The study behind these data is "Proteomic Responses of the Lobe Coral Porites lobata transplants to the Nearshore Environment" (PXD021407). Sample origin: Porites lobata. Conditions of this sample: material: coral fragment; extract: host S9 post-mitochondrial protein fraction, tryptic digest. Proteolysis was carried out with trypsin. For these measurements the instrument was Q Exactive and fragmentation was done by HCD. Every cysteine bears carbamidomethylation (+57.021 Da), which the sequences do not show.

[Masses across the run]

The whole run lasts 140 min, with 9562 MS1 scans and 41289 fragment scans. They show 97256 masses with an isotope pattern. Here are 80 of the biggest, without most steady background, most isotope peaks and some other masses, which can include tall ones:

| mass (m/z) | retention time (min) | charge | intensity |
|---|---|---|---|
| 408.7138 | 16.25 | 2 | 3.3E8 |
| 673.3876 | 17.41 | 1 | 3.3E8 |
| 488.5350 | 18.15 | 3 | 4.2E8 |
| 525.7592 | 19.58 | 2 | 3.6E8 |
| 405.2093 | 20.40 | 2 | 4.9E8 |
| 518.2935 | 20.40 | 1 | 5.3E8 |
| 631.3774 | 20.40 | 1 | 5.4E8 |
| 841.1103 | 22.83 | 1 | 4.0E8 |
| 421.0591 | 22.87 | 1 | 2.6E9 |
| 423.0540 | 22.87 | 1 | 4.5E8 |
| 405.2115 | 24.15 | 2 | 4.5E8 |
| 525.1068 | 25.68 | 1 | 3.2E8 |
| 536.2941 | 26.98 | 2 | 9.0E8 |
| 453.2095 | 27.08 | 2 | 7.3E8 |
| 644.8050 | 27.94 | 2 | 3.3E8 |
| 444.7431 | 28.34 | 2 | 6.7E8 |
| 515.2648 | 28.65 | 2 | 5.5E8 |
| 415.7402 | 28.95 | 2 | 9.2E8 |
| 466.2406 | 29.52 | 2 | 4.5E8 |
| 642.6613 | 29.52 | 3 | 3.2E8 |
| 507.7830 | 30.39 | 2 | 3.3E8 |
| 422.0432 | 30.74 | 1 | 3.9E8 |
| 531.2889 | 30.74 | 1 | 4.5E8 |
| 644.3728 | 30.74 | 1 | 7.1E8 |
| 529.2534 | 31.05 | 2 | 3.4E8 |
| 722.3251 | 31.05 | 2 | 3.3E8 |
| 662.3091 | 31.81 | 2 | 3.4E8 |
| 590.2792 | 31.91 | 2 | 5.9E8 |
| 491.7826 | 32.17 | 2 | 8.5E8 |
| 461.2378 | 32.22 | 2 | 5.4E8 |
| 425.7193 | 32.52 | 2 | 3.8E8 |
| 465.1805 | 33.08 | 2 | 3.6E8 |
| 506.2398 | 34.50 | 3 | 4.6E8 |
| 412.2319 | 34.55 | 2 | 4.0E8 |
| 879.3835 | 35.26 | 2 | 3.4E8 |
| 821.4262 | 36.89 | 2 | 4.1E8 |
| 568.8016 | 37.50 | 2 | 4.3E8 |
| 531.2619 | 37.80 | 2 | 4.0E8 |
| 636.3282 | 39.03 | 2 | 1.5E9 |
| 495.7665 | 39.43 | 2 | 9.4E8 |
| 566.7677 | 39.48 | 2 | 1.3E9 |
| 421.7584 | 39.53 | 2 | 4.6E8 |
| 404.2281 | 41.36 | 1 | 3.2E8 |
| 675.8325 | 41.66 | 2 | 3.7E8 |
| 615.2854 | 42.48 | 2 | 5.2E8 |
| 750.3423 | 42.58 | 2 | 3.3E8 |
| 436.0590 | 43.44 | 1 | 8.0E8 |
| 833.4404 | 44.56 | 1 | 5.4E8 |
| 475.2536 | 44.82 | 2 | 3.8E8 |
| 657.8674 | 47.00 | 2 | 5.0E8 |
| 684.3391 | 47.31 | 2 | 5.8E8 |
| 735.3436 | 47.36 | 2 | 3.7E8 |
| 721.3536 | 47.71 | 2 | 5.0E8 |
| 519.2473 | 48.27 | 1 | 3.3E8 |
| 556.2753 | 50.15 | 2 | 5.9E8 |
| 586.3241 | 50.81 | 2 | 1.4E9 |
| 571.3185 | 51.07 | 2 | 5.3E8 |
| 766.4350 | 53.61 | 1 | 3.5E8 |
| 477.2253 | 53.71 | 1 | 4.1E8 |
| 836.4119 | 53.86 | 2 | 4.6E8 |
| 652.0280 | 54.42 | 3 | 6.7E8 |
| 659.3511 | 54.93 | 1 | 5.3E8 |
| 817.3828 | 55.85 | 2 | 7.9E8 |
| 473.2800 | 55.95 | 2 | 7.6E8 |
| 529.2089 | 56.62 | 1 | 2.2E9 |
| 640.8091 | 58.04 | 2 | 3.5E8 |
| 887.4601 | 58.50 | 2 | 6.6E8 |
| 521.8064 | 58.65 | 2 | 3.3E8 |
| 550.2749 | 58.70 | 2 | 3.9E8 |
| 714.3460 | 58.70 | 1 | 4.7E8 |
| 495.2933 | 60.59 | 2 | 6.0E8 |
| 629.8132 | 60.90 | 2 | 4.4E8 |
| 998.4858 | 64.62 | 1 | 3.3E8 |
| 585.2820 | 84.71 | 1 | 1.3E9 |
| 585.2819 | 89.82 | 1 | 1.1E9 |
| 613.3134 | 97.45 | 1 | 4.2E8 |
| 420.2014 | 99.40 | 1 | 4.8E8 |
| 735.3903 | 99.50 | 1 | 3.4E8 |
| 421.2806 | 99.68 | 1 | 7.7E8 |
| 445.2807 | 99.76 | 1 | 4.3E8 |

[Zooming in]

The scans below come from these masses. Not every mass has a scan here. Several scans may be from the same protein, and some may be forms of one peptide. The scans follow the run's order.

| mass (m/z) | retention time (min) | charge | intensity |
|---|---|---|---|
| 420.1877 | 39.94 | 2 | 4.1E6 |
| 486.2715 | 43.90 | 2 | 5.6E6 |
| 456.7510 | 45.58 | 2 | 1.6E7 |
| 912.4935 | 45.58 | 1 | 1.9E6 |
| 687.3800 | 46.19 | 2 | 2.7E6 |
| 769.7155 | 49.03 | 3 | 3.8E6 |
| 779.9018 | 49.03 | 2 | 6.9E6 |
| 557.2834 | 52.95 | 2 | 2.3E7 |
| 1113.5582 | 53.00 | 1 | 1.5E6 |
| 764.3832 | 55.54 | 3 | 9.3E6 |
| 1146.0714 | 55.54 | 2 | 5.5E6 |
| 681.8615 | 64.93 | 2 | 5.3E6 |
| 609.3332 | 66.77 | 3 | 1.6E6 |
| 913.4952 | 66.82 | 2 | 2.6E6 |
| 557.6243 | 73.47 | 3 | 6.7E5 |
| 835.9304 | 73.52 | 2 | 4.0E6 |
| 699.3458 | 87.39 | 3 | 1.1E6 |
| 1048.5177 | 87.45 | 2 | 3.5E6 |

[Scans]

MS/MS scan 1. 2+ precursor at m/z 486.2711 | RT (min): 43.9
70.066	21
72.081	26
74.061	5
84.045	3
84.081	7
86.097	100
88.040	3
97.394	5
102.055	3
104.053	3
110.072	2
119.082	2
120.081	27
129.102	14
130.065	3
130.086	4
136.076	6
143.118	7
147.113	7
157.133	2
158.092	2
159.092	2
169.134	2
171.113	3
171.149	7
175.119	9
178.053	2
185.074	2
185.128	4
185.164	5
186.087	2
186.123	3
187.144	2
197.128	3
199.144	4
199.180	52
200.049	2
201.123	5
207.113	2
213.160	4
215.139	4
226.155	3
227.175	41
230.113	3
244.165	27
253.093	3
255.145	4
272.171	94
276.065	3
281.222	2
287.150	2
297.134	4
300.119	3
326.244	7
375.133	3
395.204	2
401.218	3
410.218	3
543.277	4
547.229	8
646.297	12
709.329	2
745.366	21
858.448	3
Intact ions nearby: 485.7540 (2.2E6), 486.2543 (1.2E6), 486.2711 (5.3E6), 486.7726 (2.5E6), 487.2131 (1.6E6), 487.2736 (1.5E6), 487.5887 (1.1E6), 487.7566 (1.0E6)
Peak identities: {"175.119": "y1+", "272.171": "y2+", "547.229": "y4+", "646.297": "y5+", "745.366": "y6+", "858.448": "y7+", "227.175": "b2+", "326.244": "b3+", "158.092": "y1-NH3+", "255.145": "y2-NH3+", "199.180": "a2+", "171.149": "internal VV-CO", "185.164": "internal LV-CO", "199.144": "internal VV", "213.160": "internal LV", "276.065": "internal CD", "375.133": "internal VCD", "70.066": "P immonium", "72.081": "V immonium", "86.097": "L/I immonium", "88.040": "D immonium"}
Candidates:
* LLVVCDPR, high, 99%
Source protein: Small ribosomal subunit protein uS2 (PLOB_00005550, A0ABN8QF98)

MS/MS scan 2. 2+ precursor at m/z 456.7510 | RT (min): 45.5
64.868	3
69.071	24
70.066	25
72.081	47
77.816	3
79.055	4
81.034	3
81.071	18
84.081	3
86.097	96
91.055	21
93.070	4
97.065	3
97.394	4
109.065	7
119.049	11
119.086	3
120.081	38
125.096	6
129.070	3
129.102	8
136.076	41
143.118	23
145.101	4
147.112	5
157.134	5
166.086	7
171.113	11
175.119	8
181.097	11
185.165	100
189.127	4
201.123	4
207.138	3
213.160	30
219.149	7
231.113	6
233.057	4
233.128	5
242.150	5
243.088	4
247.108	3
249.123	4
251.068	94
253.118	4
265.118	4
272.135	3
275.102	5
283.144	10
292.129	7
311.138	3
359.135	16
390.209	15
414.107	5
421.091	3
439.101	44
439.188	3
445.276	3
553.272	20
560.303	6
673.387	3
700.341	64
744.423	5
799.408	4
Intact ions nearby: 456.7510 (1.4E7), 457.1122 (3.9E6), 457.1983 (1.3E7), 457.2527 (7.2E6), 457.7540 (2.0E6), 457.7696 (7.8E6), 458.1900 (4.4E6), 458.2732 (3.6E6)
Peak identities: {"175.119": "y1+", "390.209": "y3+", "553.272": "y4+", "700.341": "y5+", "799.408": "y6+", "213.160": "b2+", "272.135": "y2-NH3+", "185.165": "a2+", "247.108": "internal YT-H2O", "265.118": "internal YT", "283.144": "internal FY-CO", "311.138": "internal FY", "72.081": "V immonium", "86.097": "L/I immonium", "120.081": "F immonium", "136.076": "Y immonium"}
Candidates:
* LVFYTNR, high, 98%
Source protein: GTP-binding nuclear protein (PLOB_00011295, A0ABN8NFA2)

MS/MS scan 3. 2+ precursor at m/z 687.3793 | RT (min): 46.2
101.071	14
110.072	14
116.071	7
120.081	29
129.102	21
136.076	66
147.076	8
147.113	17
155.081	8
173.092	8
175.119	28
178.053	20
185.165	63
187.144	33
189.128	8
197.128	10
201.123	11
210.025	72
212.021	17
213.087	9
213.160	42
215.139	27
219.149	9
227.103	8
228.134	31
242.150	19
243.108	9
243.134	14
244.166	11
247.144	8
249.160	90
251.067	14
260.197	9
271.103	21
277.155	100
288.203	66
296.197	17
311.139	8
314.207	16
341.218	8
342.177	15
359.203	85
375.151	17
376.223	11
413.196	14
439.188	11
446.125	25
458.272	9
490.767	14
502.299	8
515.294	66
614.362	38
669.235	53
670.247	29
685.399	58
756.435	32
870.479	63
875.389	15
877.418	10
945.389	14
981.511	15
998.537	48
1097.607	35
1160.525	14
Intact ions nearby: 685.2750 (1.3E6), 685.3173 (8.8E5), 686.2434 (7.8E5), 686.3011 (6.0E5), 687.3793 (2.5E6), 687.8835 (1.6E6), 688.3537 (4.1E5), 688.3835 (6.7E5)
Peak identities: {"175.119": "y1+", "359.203": "y3+", "458.272": "y4+", "515.294": "y5+", "614.362": "y6+", "685.399": "y7+", "756.435": "y8+", "870.479": "y9+", "998.537": "y10+", "1097.607": "y11+", "277.155": "b2+", "376.223": "b3+", "342.177": "y3-NH3+", "981.511": "y10-NH3+", "490.767": "y10-H2O++", "249.160": "a2+", "185.165": "internal LV-CO", "197.128": "internal VP", "213.160": "internal LV", "228.134": "internal VQ", "242.150": "internal AAV", "243.108": "internal QN", "341.218": "internal LVQ", "101.071": "Q immonium", "136.076": "Y immonium"}
Candidates:
* YLVQNAAVGVPSR, high, 99%
Source protein: Radical SAM core domain-containing protein (PLOB_00012781, A0ABN8R0F5)

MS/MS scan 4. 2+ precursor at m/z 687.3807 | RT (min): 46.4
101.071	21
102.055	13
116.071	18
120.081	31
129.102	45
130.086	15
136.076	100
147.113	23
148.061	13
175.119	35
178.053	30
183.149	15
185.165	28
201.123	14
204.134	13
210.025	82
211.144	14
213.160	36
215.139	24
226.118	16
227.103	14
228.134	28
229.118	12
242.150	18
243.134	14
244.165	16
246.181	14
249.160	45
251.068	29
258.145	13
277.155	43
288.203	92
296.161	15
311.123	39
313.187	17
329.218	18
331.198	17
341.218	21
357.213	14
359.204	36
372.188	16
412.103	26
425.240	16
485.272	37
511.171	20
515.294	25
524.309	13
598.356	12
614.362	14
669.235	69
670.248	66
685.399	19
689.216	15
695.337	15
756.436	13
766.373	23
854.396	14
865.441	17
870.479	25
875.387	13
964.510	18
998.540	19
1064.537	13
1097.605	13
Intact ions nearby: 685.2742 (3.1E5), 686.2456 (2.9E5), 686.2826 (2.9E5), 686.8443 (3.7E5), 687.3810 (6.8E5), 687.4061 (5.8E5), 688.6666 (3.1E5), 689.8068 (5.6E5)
Same precursor as scan 3 and at about the same time. Shared peaks include that scan's y3+, y5+, y6+, y7+, y8+, y9+, y10+ and y11+.
Peak identities: {"175.119": "y1+", "359.204": "y3+", "515.294": "y5+", "614.362": "y6+", "685.399": "y7+", "756.436": "y8+", "870.479": "y9+", "998.540": "y10+", "1097.605": "y11+", "277.155": "b2+", "249.160": "a2+", "228.134": "internal AVG", "242.150": "internal AAV", "341.218": "internal LVQ", "101.071": "Q immonium", "136.076": "Y immonium"}
Candidates:
* YLVQNAAVGVPSR, high, 99%
Source protein: Radical SAM core domain-containing protein (PLOB_00012781, A0ABN8R0F5)

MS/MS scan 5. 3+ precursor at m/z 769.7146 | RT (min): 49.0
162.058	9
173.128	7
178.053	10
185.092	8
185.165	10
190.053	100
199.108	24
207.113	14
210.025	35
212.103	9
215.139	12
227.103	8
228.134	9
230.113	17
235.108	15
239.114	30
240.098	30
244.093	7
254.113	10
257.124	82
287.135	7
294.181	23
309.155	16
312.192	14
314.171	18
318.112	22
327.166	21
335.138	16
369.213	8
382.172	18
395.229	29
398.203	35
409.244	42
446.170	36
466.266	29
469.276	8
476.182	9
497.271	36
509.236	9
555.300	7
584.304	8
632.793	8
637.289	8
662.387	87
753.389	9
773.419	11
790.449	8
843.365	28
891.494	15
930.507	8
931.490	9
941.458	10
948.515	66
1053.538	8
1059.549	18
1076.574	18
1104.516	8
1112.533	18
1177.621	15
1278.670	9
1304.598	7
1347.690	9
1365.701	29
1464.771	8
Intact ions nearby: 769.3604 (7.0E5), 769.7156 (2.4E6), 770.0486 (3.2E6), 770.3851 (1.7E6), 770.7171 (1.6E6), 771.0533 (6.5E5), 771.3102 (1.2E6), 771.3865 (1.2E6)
Peak identities: {"294.181": "y2+", "395.229": "y3+", "466.266": "y4+", "662.387": "y6+", "790.449": "y7+", "891.494": "y8+", "948.515": "y9+", "1076.574": "y10+", "1177.621": "y11+", "1278.670": "y12+", "1365.701": "y13+", "1464.771": "y14+", "931.490": "y18++", "1059.549": "y20++", "190.053": "b1+", "318.112": "b2+", "446.170": "b3+", "843.365": "b7+", "773.419": "y7-NH3+", "930.507": "y9-H2O+", "1347.690": "y13-H2O+", "254.113": "b2-CH4SO+", "382.172": "b3-CH4SO+", "162.058": "a1+", "199.108": "internal PT", "212.103": "internal TQ-H2O", "230.113": "internal TQ", "257.124": "internal QQ", "287.135": "internal TQG", "309.155": "internal QPT-H2O", "327.166": "internal QPT", "369.213": "internal PVAT", "398.203": "internal PTQA", "497.271": "internal PTQAV", "584.304": "internal PTQAVS"}
Candidates:
* (+42.01)-M(+15.99)QQPTQAVSTTQGTQPVATFK, high, 99%
Source protein: GTP-binding nuclear protein (PLOB_00011295, A0ABN8NFA2)

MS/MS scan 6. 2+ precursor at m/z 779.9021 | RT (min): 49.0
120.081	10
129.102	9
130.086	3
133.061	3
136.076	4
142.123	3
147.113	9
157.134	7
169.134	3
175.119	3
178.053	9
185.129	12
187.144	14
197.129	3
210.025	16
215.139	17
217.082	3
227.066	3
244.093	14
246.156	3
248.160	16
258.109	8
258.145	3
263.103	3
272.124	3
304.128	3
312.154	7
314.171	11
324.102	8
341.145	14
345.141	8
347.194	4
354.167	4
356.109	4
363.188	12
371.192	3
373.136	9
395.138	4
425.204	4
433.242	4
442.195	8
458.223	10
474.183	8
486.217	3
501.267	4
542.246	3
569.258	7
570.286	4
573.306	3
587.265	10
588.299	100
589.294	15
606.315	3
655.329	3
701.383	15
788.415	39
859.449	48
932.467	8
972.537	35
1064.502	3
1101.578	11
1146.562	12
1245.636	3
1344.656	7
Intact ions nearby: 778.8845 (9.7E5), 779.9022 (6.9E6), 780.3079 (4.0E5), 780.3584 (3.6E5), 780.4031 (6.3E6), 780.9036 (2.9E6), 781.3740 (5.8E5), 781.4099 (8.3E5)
Peak identities: {"147.113": "y1+", "248.160": "y2+", "363.188": "y3+", "588.299": "y5+", "701.383": "y6+", "788.415": "y7+", "859.449": "y8+", "972.537": "y9+", "1101.578": "y10+", "1344.656": "y12+", "215.139": "b2+", "458.223": "b4+", "587.265": "b5+", "129.102": "y1-H2O+", "130.086": "y1-NH3+", "570.286": "y5-H2O+", "606.315": "y11-H2O++", "197.129": "b2-H2O+", "312.154": "b3-H2O+", "569.258": "b5-H2O+", "187.144": "a2+", "217.082": "internal TD", "244.093": "internal DQ", "258.109": "internal QE", "341.145": "internal PQD", "345.141": "internal TDQ", "371.192": "internal QEL", "373.136": "internal DQE", "442.195": "internal PQDT", "474.183": "internal TDQE", "486.217": "internal DQEL"}
Candidates:
* LTDQELASLPQDTK, high, 99%
Source protein: Prefoldin subunit 1 (PLOB_00006454, A0ABN8NCD3)
Likely also present: LAEVDVDEVGVSGAAK/2 at m/z 779.90, with b2+ 185.129, b3+ 314.171, y5+ 433.242, y10+ 932.467, y12+ 1146.562, y13+ 1245.636

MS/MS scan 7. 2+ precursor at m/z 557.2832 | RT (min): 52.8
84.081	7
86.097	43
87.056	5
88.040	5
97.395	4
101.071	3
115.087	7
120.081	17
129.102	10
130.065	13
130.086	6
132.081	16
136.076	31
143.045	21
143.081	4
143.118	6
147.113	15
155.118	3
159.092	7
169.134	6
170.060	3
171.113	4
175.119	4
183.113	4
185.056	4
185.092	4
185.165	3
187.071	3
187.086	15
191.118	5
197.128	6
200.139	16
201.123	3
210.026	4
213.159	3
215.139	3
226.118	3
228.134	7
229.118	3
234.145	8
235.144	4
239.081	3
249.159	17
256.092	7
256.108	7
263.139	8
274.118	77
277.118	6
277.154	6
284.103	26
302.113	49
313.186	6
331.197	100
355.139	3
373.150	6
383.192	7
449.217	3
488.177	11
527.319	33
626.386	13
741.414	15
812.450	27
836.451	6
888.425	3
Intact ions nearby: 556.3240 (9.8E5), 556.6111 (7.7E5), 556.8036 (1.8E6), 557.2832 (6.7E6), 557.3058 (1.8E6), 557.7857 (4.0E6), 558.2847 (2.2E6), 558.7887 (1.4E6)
Peak identities: {"147.113": "y1+", "234.145": "y2+", "331.197": "y3+", "527.319": "y5+", "626.386": "y6+", "741.414": "y7+", "812.450": "y8+", "302.113": "b2+", "373.150": "b3+", "488.177": "b4+", "129.102": "y1-H2O+", "130.086": "y1-NH3+", "313.186": "y3-H2O+", "284.103": "b2-H2O+", "355.139": "b3-H2O+", "88.040": "a1+", "274.118": "a2+", "169.134": "internal VP-CO", "185.092": "internal PS", "187.071": "internal AD", "197.128": "internal VP", "383.192": "internal ADVP", "84.081": "K-NH3 immonium", "159.092": "W immonium"}
Candidates:
* DWADVPVPSK, high, 99%
Source protein: Small ribosomal subunit protein uS2 (PLOB_00005550, A0ABN8QF98)

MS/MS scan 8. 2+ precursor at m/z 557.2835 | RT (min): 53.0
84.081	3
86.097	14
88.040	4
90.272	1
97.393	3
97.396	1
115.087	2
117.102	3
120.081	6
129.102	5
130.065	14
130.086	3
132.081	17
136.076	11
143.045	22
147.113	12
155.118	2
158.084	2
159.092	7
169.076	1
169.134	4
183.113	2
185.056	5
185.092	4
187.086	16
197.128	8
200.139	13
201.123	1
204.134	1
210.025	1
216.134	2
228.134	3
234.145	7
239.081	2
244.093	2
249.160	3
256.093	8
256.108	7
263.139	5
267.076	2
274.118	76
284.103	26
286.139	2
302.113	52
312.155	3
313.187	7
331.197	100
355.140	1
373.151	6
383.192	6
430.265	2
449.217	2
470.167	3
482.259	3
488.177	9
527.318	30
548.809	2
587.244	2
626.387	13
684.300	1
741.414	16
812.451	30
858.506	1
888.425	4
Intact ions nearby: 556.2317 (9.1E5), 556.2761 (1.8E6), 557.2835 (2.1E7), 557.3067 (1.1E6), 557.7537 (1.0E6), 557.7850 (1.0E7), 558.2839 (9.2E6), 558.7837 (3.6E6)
The same precursor as scan 7 and at about the same time. The peaks in common include scan 7's b4+, y1+, y2+, y3+, y5+, y6+, y7+ and y8+.
Peak identities: {"147.113": "y1+", "234.145": "y2+", "331.197": "y3+", "430.265": "y4+", "527.318": "y5+", "626.387": "y6+", "741.414": "y7+", "812.451": "y8+", "302.113": "b2+", "373.151": "b3+", "488.177": "b4+", "587.244": "b5+", "684.300": "b6+", "129.102": "y1-H2O+", "130.086": "y1-NH3+", "216.134": "y2-H2O+", "313.187": "y3-H2O+", "284.103": "b2-H2O+", "355.140": "b3-H2O+", "470.167": "b4-H2O+", "88.040": "a1+", "274.118": "a2+", "169.134": "internal VP-CO", "185.092": "internal PS", "197.128": "internal VP", "286.139": "internal ADV", "312.155": "internal DVP", "383.192": "internal ADVP", "84.081": "K-NH3 immonium", "159.092": "W immonium"}
Candidates:
* DWADVPVPSK, high, 99%
Source protein: Small ribosomal subunit protein uS2 (PLOB_00005550, A0ABN8QF98)

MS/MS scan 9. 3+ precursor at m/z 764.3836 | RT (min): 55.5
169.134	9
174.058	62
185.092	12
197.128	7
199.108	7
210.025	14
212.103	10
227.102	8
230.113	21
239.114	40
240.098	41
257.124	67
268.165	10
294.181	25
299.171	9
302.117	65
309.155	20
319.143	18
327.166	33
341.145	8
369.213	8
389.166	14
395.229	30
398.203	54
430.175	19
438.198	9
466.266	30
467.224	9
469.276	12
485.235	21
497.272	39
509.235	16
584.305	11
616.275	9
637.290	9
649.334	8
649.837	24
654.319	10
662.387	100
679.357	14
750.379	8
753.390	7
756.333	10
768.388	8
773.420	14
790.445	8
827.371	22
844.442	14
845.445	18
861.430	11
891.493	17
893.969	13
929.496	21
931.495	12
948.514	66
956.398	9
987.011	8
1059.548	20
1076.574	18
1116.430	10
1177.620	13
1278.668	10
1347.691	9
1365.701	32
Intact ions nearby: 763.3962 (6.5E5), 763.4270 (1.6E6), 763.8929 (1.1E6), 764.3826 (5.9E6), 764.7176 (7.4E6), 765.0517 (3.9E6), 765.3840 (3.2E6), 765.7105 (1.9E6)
Compared with scan 5, the neutral mass is about 15.99 Da lighter. Recurring here: that scan's y7+, y8+, y9+, y10+, y11+, y12+, y13+ and y20++. Moved by the same mass: that scan's b1+ to 174.058, b2+ to 302.117, b3+ to 430.175, b7+ to 827.371.
Peak identities: {"294.181": "y2+", "395.229": "y3+", "466.266": "y4+", "662.387": "y6+", "790.445": "y7+", "891.493": "y8+", "948.514": "y9+", "1076.574": "y10+", "1177.620": "y11+", "1278.668": "y12+", "1365.701": "y13+", "1059.548": "y20++", "174.058": "b1+", "302.117": "b2+", "430.175": "b3+", "756.333": "b6+", "827.371": "b7+", "773.420": "y7-NH3+", "1347.691": "y13-H2O+", "987.011": "y19-NH3++", "169.134": "internal PV-CO", "197.128": "internal PV", "199.108": "internal PT", "212.103": "internal TQ-H2O", "230.113": "internal TQ", "257.124": "internal QQ", "268.165": "internal PVA", "299.171": "internal QAV", "309.155": "internal QPT-H2O", "327.166": "internal QPT", "369.213": "internal PVAT", "398.203": "internal PTQA", "497.272": "internal PTQAV", "584.305": "internal PTQAVS"}
Candidates:
* (+42.01)-MQQPTQAVSTTQGTQPVATFK, high, 99%
Source protein: GTP-binding nuclear protein (PLOB_00011295, A0ABN8NFA2)

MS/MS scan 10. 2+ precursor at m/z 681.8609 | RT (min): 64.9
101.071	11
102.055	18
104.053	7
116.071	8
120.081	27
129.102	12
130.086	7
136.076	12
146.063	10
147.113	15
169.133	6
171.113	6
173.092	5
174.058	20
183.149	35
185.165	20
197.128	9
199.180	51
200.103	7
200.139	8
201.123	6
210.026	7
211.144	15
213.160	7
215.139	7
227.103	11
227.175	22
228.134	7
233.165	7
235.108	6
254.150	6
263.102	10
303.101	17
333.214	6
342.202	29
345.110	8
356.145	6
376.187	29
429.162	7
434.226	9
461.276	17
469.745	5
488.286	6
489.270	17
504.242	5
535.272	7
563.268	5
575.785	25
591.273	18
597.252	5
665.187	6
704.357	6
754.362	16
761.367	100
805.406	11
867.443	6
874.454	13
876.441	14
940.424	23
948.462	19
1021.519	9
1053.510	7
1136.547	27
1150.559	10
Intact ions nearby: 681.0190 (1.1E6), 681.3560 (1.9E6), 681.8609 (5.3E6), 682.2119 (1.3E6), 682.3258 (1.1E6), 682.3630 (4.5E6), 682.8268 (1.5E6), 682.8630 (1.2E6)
Peak identities: {"147.113": "y1+", "333.214": "y3+", "535.272": "y5+", "761.367": "y7+", "874.454": "y8+", "1021.519": "y9+", "1136.547": "y10+", "227.175": "b2+", "342.202": "b3+", "489.270": "b4+", "129.102": "y1-H2O+", "130.086": "y1-NH3+", "199.180": "a2+", "461.276": "a4+", "376.187": "internal LDF", "429.162": "internal PESD", "102.055": "E immonium", "120.081": "F immonium"}
Candidates:
* ILDFIPESDSVK, high, 99%
Source protein: Radical SAM core domain-containing protein (PLOB_00012781, A0ABN8R0F5)

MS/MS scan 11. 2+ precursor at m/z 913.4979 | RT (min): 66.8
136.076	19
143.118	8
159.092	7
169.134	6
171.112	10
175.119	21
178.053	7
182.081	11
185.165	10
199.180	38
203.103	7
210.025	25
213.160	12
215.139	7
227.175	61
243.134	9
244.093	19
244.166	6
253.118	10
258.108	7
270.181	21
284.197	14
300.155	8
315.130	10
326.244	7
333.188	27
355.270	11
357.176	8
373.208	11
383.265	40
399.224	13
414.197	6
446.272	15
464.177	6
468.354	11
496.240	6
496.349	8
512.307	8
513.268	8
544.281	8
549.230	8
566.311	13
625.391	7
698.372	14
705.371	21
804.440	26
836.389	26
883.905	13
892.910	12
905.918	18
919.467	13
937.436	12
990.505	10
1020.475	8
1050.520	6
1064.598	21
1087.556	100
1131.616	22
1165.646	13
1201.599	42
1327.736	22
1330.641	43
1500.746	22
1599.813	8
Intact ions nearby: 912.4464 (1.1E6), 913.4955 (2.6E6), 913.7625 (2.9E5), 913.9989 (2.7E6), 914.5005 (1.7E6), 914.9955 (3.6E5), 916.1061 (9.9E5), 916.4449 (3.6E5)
Peak identities: {"175.119": "y1+", "333.188": "y3+", "446.272": "y4+", "705.371": "y6+", "804.440": "y7+", "919.467": "y8+", "990.505": "y9+", "1087.556": "y10+", "544.281": "y10++", "1201.599": "y11+", "1330.641": "y12+", "1500.746": "y14+", "1599.813": "y15+", "227.175": "b2+", "326.244": "b3+", "383.265": "b4+", "496.349": "b5+", "625.391": "b6+", "199.180": "a2+", "355.270": "a4+", "468.354": "a5+", "143.118": "internal GI-CO", "171.112": "internal GI", "185.165": "internal IV-CO", "213.160": "internal IV", "215.139": "internal IE-CO", "243.134": "internal IE", "244.093": "internal EN", "270.181": "internal IVG", "300.155": "internal GIE", "357.176": "internal IEN", "399.224": "internal VGIE", "414.197": "internal GIEN"}
Candidates:
* IIVGIENPADVCVISAR, high, 99%
Source protein: Small ribosomal subunit protein uS2 (PLOB_00005550, A0ABN8QF98)

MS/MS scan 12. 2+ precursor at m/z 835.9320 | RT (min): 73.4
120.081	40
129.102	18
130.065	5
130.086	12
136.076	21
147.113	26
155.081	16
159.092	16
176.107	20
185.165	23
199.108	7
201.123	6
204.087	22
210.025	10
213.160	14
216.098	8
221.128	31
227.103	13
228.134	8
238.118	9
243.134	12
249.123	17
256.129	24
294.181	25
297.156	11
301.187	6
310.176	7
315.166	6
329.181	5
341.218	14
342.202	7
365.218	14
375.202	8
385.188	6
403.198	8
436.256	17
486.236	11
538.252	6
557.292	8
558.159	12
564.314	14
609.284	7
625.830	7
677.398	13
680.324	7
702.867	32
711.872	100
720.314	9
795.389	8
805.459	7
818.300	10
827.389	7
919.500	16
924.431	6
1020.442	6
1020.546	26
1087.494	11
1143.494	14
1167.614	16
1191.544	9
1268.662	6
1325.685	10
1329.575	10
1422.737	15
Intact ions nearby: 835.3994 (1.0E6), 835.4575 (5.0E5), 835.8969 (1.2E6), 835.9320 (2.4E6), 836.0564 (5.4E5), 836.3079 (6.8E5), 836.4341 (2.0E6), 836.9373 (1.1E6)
Peak identities: {"147.113": "y1+", "294.181": "y2+", "365.218": "y3+", "436.256": "y4+", "564.314": "y5+", "677.398": "y6+", "805.459": "y7+", "919.500": "y8+", "1020.546": "y9+", "1167.614": "y10+", "1268.662": "y11+", "1325.685": "y12+", "1422.737": "y13+", "711.872": "y13++", "249.123": "b2+", "403.198": "b4+", "129.102": "y1-H2O+", "130.086": "y1-NH3+", "625.830": "y11-H2O++", "702.867": "y13-H2O++", "385.188": "b4-H2O+", "486.236": "b5-H2O+", "221.128": "a2+", "375.202": "a4+", "155.081": "internal PG", "199.108": "internal TP", "216.098": "internal TN", "238.118": "internal TPG-H2O", "256.129": "internal TPG", "120.081": "F immonium"}
Candidates:
* FTPGTFTNQIQAAFK, high, 99%
Source protein: Small ribosomal subunit protein uS2 (PLOB_00005550, A0ABN8QF98)

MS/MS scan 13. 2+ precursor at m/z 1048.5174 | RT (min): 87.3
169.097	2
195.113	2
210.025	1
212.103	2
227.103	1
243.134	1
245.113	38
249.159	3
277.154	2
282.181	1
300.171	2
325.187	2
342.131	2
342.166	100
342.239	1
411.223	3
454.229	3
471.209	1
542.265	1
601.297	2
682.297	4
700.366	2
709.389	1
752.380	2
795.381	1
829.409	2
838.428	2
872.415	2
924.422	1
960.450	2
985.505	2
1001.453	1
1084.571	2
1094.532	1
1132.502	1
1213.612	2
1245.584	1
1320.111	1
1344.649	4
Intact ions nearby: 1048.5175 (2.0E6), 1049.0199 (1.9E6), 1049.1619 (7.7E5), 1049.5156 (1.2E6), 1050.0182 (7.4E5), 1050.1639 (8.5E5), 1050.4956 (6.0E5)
Peak identities: {"245.113": "y2+", "342.166": "y3+", "471.209": "y4+", "752.380": "y7+", "709.389": "b7+", "838.428": "b8+", "985.505": "b9+", "1084.571": "b10+", "1213.612": "b11+", "1344.649": "b12+", "227.103": "y2-H2O+", "169.097": "internal PA", "195.113": "internal PP", "212.103": "internal PN", "243.134": "internal LE", "282.181": "internal PAL", "325.187": "internal PNL", "411.223": "internal PALE", "454.229": "internal PNLE", "601.297": "internal PNLEF", "700.366": "internal PNLEFV"}
Candidates:
* LVGDPNLEFVEMPALEPPE, high, 99%
Source protein: GTP-binding nuclear protein (PLOB_00011295, A0ABN8NFA2)

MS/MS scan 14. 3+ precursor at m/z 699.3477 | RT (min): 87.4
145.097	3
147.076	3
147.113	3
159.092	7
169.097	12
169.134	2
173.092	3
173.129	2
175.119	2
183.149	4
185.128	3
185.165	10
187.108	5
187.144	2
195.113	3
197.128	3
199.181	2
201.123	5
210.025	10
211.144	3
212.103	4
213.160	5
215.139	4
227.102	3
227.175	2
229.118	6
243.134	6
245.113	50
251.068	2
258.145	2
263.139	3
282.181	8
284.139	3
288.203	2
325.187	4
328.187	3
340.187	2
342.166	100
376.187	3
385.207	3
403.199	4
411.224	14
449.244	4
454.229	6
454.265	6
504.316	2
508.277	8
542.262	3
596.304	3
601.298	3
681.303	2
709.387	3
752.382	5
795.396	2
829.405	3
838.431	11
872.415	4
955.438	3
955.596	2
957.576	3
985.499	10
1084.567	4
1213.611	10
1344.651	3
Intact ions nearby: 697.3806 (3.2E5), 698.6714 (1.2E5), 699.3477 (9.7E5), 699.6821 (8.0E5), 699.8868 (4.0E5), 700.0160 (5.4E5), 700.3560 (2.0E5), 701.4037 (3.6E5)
Same neutral mass as scan 13, at another charge and at about the same time. The peaks in common include that scan's b8+, b9+, b10+, b11+, b12+, y2+, y3+ and y7+.
Peak identities: {"245.113": "y2+", "342.166": "y3+", "752.382": "y7+", "213.160": "b2+", "385.207": "b4+", "596.304": "b6+", "709.387": "b7+", "838.431": "b8+", "985.499": "b9+", "1084.567": "b10+", "1213.611": "b11+", "1344.651": "b12+", "227.102": "y2-H2O+", "185.165": "a2+", "169.097": "internal PA", "185.128": "internal AL", "195.113": "internal PP", "201.123": "internal VE-CO", "212.103": "internal PN", "215.139": "internal LE-CO", "229.118": "internal VE", "243.134": "internal LE", "282.181": "internal PAL", "325.187": "internal PNL", "340.187": "internal LEP", "376.187": "internal EFV", "411.224": "internal PALE", "454.229": "internal PNLE", "508.277": "internal PALEP", "601.298": "internal PNLEF"}
Candidates:
* LVGDPNLEFVEMPALEPPE, high, 99%
Source protein: GTP-binding nuclear protein (PLOB_00011295, A0ABN8NFA2)

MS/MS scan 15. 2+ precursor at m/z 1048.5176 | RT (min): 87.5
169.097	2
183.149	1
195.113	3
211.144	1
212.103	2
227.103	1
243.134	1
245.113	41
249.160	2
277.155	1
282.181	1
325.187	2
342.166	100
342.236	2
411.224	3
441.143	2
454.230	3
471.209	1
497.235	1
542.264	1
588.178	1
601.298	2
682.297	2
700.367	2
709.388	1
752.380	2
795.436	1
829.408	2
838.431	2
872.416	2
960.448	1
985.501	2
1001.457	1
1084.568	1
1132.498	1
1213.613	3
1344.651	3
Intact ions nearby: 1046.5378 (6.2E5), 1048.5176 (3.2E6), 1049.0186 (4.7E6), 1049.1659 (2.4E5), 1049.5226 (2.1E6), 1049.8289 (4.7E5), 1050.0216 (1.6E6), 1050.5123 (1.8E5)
Same precursor as scan 13 and at about the same time. Recurring here: that scan's b9+, b10+, b11+, b12+, y2+, y3+, y4+ and y7+.
Peak identities: {"245.113": "y2+", "342.166": "y3+", "471.209": "y4+", "752.380": "y7+", "709.388": "b7+", "838.431": "b8+", "985.501": "b9+", "1084.568": "b10+", "1213.613": "b11+", "1344.651": "b12+", "227.103": "y2-H2O+", "169.097": "internal PA", "195.113": "internal PP", "212.103": "internal PN", "243.134": "internal LE", "282.181": "internal PAL", "325.187": "internal PNL", "411.224": "internal PALE", "454.230": "internal PNLE", "601.298": "internal PNLEF", "700.367": "internal PNLEFV"}
Candidates:
* LVGDPNLEFVEMPALEPPE, high, 99%
Source protein: GTP-binding nuclear protein (PLOB_00011295, A0ABN8NFA2)

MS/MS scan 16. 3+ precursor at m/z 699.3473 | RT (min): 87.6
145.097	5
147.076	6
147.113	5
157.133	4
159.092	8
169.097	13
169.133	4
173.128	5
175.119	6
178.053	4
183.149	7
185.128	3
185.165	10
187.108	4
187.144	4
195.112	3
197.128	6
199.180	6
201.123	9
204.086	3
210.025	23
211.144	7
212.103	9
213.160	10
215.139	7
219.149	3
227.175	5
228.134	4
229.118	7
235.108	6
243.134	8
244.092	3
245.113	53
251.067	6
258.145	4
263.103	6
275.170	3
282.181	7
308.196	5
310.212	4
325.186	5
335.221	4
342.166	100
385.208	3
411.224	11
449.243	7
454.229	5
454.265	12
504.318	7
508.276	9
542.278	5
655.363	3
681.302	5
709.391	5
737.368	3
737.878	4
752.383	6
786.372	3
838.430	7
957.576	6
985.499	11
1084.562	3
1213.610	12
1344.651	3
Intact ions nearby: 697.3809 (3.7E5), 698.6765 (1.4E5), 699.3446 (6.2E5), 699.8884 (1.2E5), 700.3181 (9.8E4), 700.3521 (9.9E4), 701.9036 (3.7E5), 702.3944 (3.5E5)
The same neutral mass as scan 13, at another charge and at about the same time. Shared peaks include that scan's b8+, b9+, b10+, b11+, b12+, y2+, y3+ and y7+.
Peak identities: {"245.113": "y2+", "342.166": "y3+", "752.383": "y7+", "213.160": "b2+", "385.208": "b4+", "709.391": "b7+", "838.430": "b8+", "985.499": "b9+", "1084.562": "b10+", "1213.610": "b11+", "1344.651": "b12+", "185.165": "a2+", "157.133": "internal AL-CO", "169.097": "internal PA", "185.128": "internal AL", "195.112": "internal PP", "201.123": "internal VE-CO", "212.103": "internal PN", "215.139": "internal LE-CO", "228.134": "internal NL", "229.118": "internal VE", "243.134": "internal LE", "282.181": "internal PAL", "325.186": "internal PNL", "411.224": "internal PALE", "454.229": "internal PNLE", "508.276": "internal PALEP"}
Candidates:
* LVGDPNLEFVEMPALEPPE, high, 99%
Source protein: GTP-binding nuclear protein (PLOB_00011295, A0ABN8NFA2)

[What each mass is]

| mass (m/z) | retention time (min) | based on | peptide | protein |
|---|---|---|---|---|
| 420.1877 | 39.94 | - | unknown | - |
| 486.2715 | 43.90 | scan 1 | LLVVCDPR | Small ribosomal subunit protein uS2 (A0ABN8QF98) |
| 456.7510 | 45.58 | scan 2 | LVFYTNR | GTP-binding nuclear protein (A0ABN8NFA2) |
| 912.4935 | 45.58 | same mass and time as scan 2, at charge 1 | LVFYTNR | GTP-binding nuclear protein (A0ABN8NFA2) |
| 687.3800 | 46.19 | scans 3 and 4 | YLVQNAAVGVPSR | Radical SAM core domain-containing protein (A0ABN8R0F5) |
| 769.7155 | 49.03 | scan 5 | (+42.01)-M(+15.99)QQPTQAVSTTQGTQPVATFK | GTP-binding nuclear protein (A0ABN8NFA2) |
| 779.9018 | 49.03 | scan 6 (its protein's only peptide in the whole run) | LTDQELASLPQDTK | Prefoldin subunit 1 (A0ABN8NCD3) (rests on one peptide) |
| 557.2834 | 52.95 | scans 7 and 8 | DWADVPVPSK | Small ribosomal subunit protein uS2 (A0ABN8QF98) |
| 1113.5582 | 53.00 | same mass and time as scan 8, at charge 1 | DWADVPVPSK | Small ribosomal subunit protein uS2 (A0ABN8QF98) |
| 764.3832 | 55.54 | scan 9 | (+42.01)-MQQPTQAVSTTQGTQPVATFK | GTP-binding nuclear protein (A0ABN8NFA2) |
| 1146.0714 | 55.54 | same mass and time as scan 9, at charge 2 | (+42.01)-MQQPTQAVSTTQGTQPVATFK | GTP-binding nuclear protein (A0ABN8NFA2) |
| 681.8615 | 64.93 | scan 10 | ILDFIPESDSVK | Radical SAM core domain-containing protein (A0ABN8R0F5) |
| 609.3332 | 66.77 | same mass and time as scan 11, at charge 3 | IIVGIENPADVCVISAR | Small ribosomal subunit protein uS2 (A0ABN8QF98) |
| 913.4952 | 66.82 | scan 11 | IIVGIENPADVCVISAR | Small ribosomal subunit protein uS2 (A0ABN8QF98) |
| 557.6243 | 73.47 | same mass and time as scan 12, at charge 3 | FTPGTFTNQIQAAFK | Small ribosomal subunit protein uS2 (A0ABN8QF98) |
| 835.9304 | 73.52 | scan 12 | FTPGTFTNQIQAAFK | Small ribosomal subunit protein uS2 (A0ABN8QF98) |
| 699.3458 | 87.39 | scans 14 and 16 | LVGDPNLEFVEMPALEPPE | GTP-binding nuclear protein (A0ABN8NFA2) |
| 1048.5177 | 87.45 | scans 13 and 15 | LVGDPNLEFVEMPALEPPE | GTP-binding nuclear protein (A0ABN8NFA2) |

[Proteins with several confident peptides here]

- Scans 1, 7, 8, 11 and 12: 4 peptides of Small ribosomal subunit protein uS2 (PLOB_00005550, A0ABN8QF98). These scans cover residues 64-80, 103-117, 121-128 and 282-291 of its 327 residues.
- Scans 2, 5, 9, 13, 14, 15 and 16: 3 peptides of GTP-binding nuclear protein (PLOB_00011295, A0ABN8NFA2). These scans cover residues 1-21, 59-65 and 177-195 of its 226 residues.
- Scans 3, 4 and 10: 2 peptides of Radical SAM core domain-containing protein (PLOB_00012781, A0ABN8R0F5). These scans cover residues 143-167 of its 765 residues.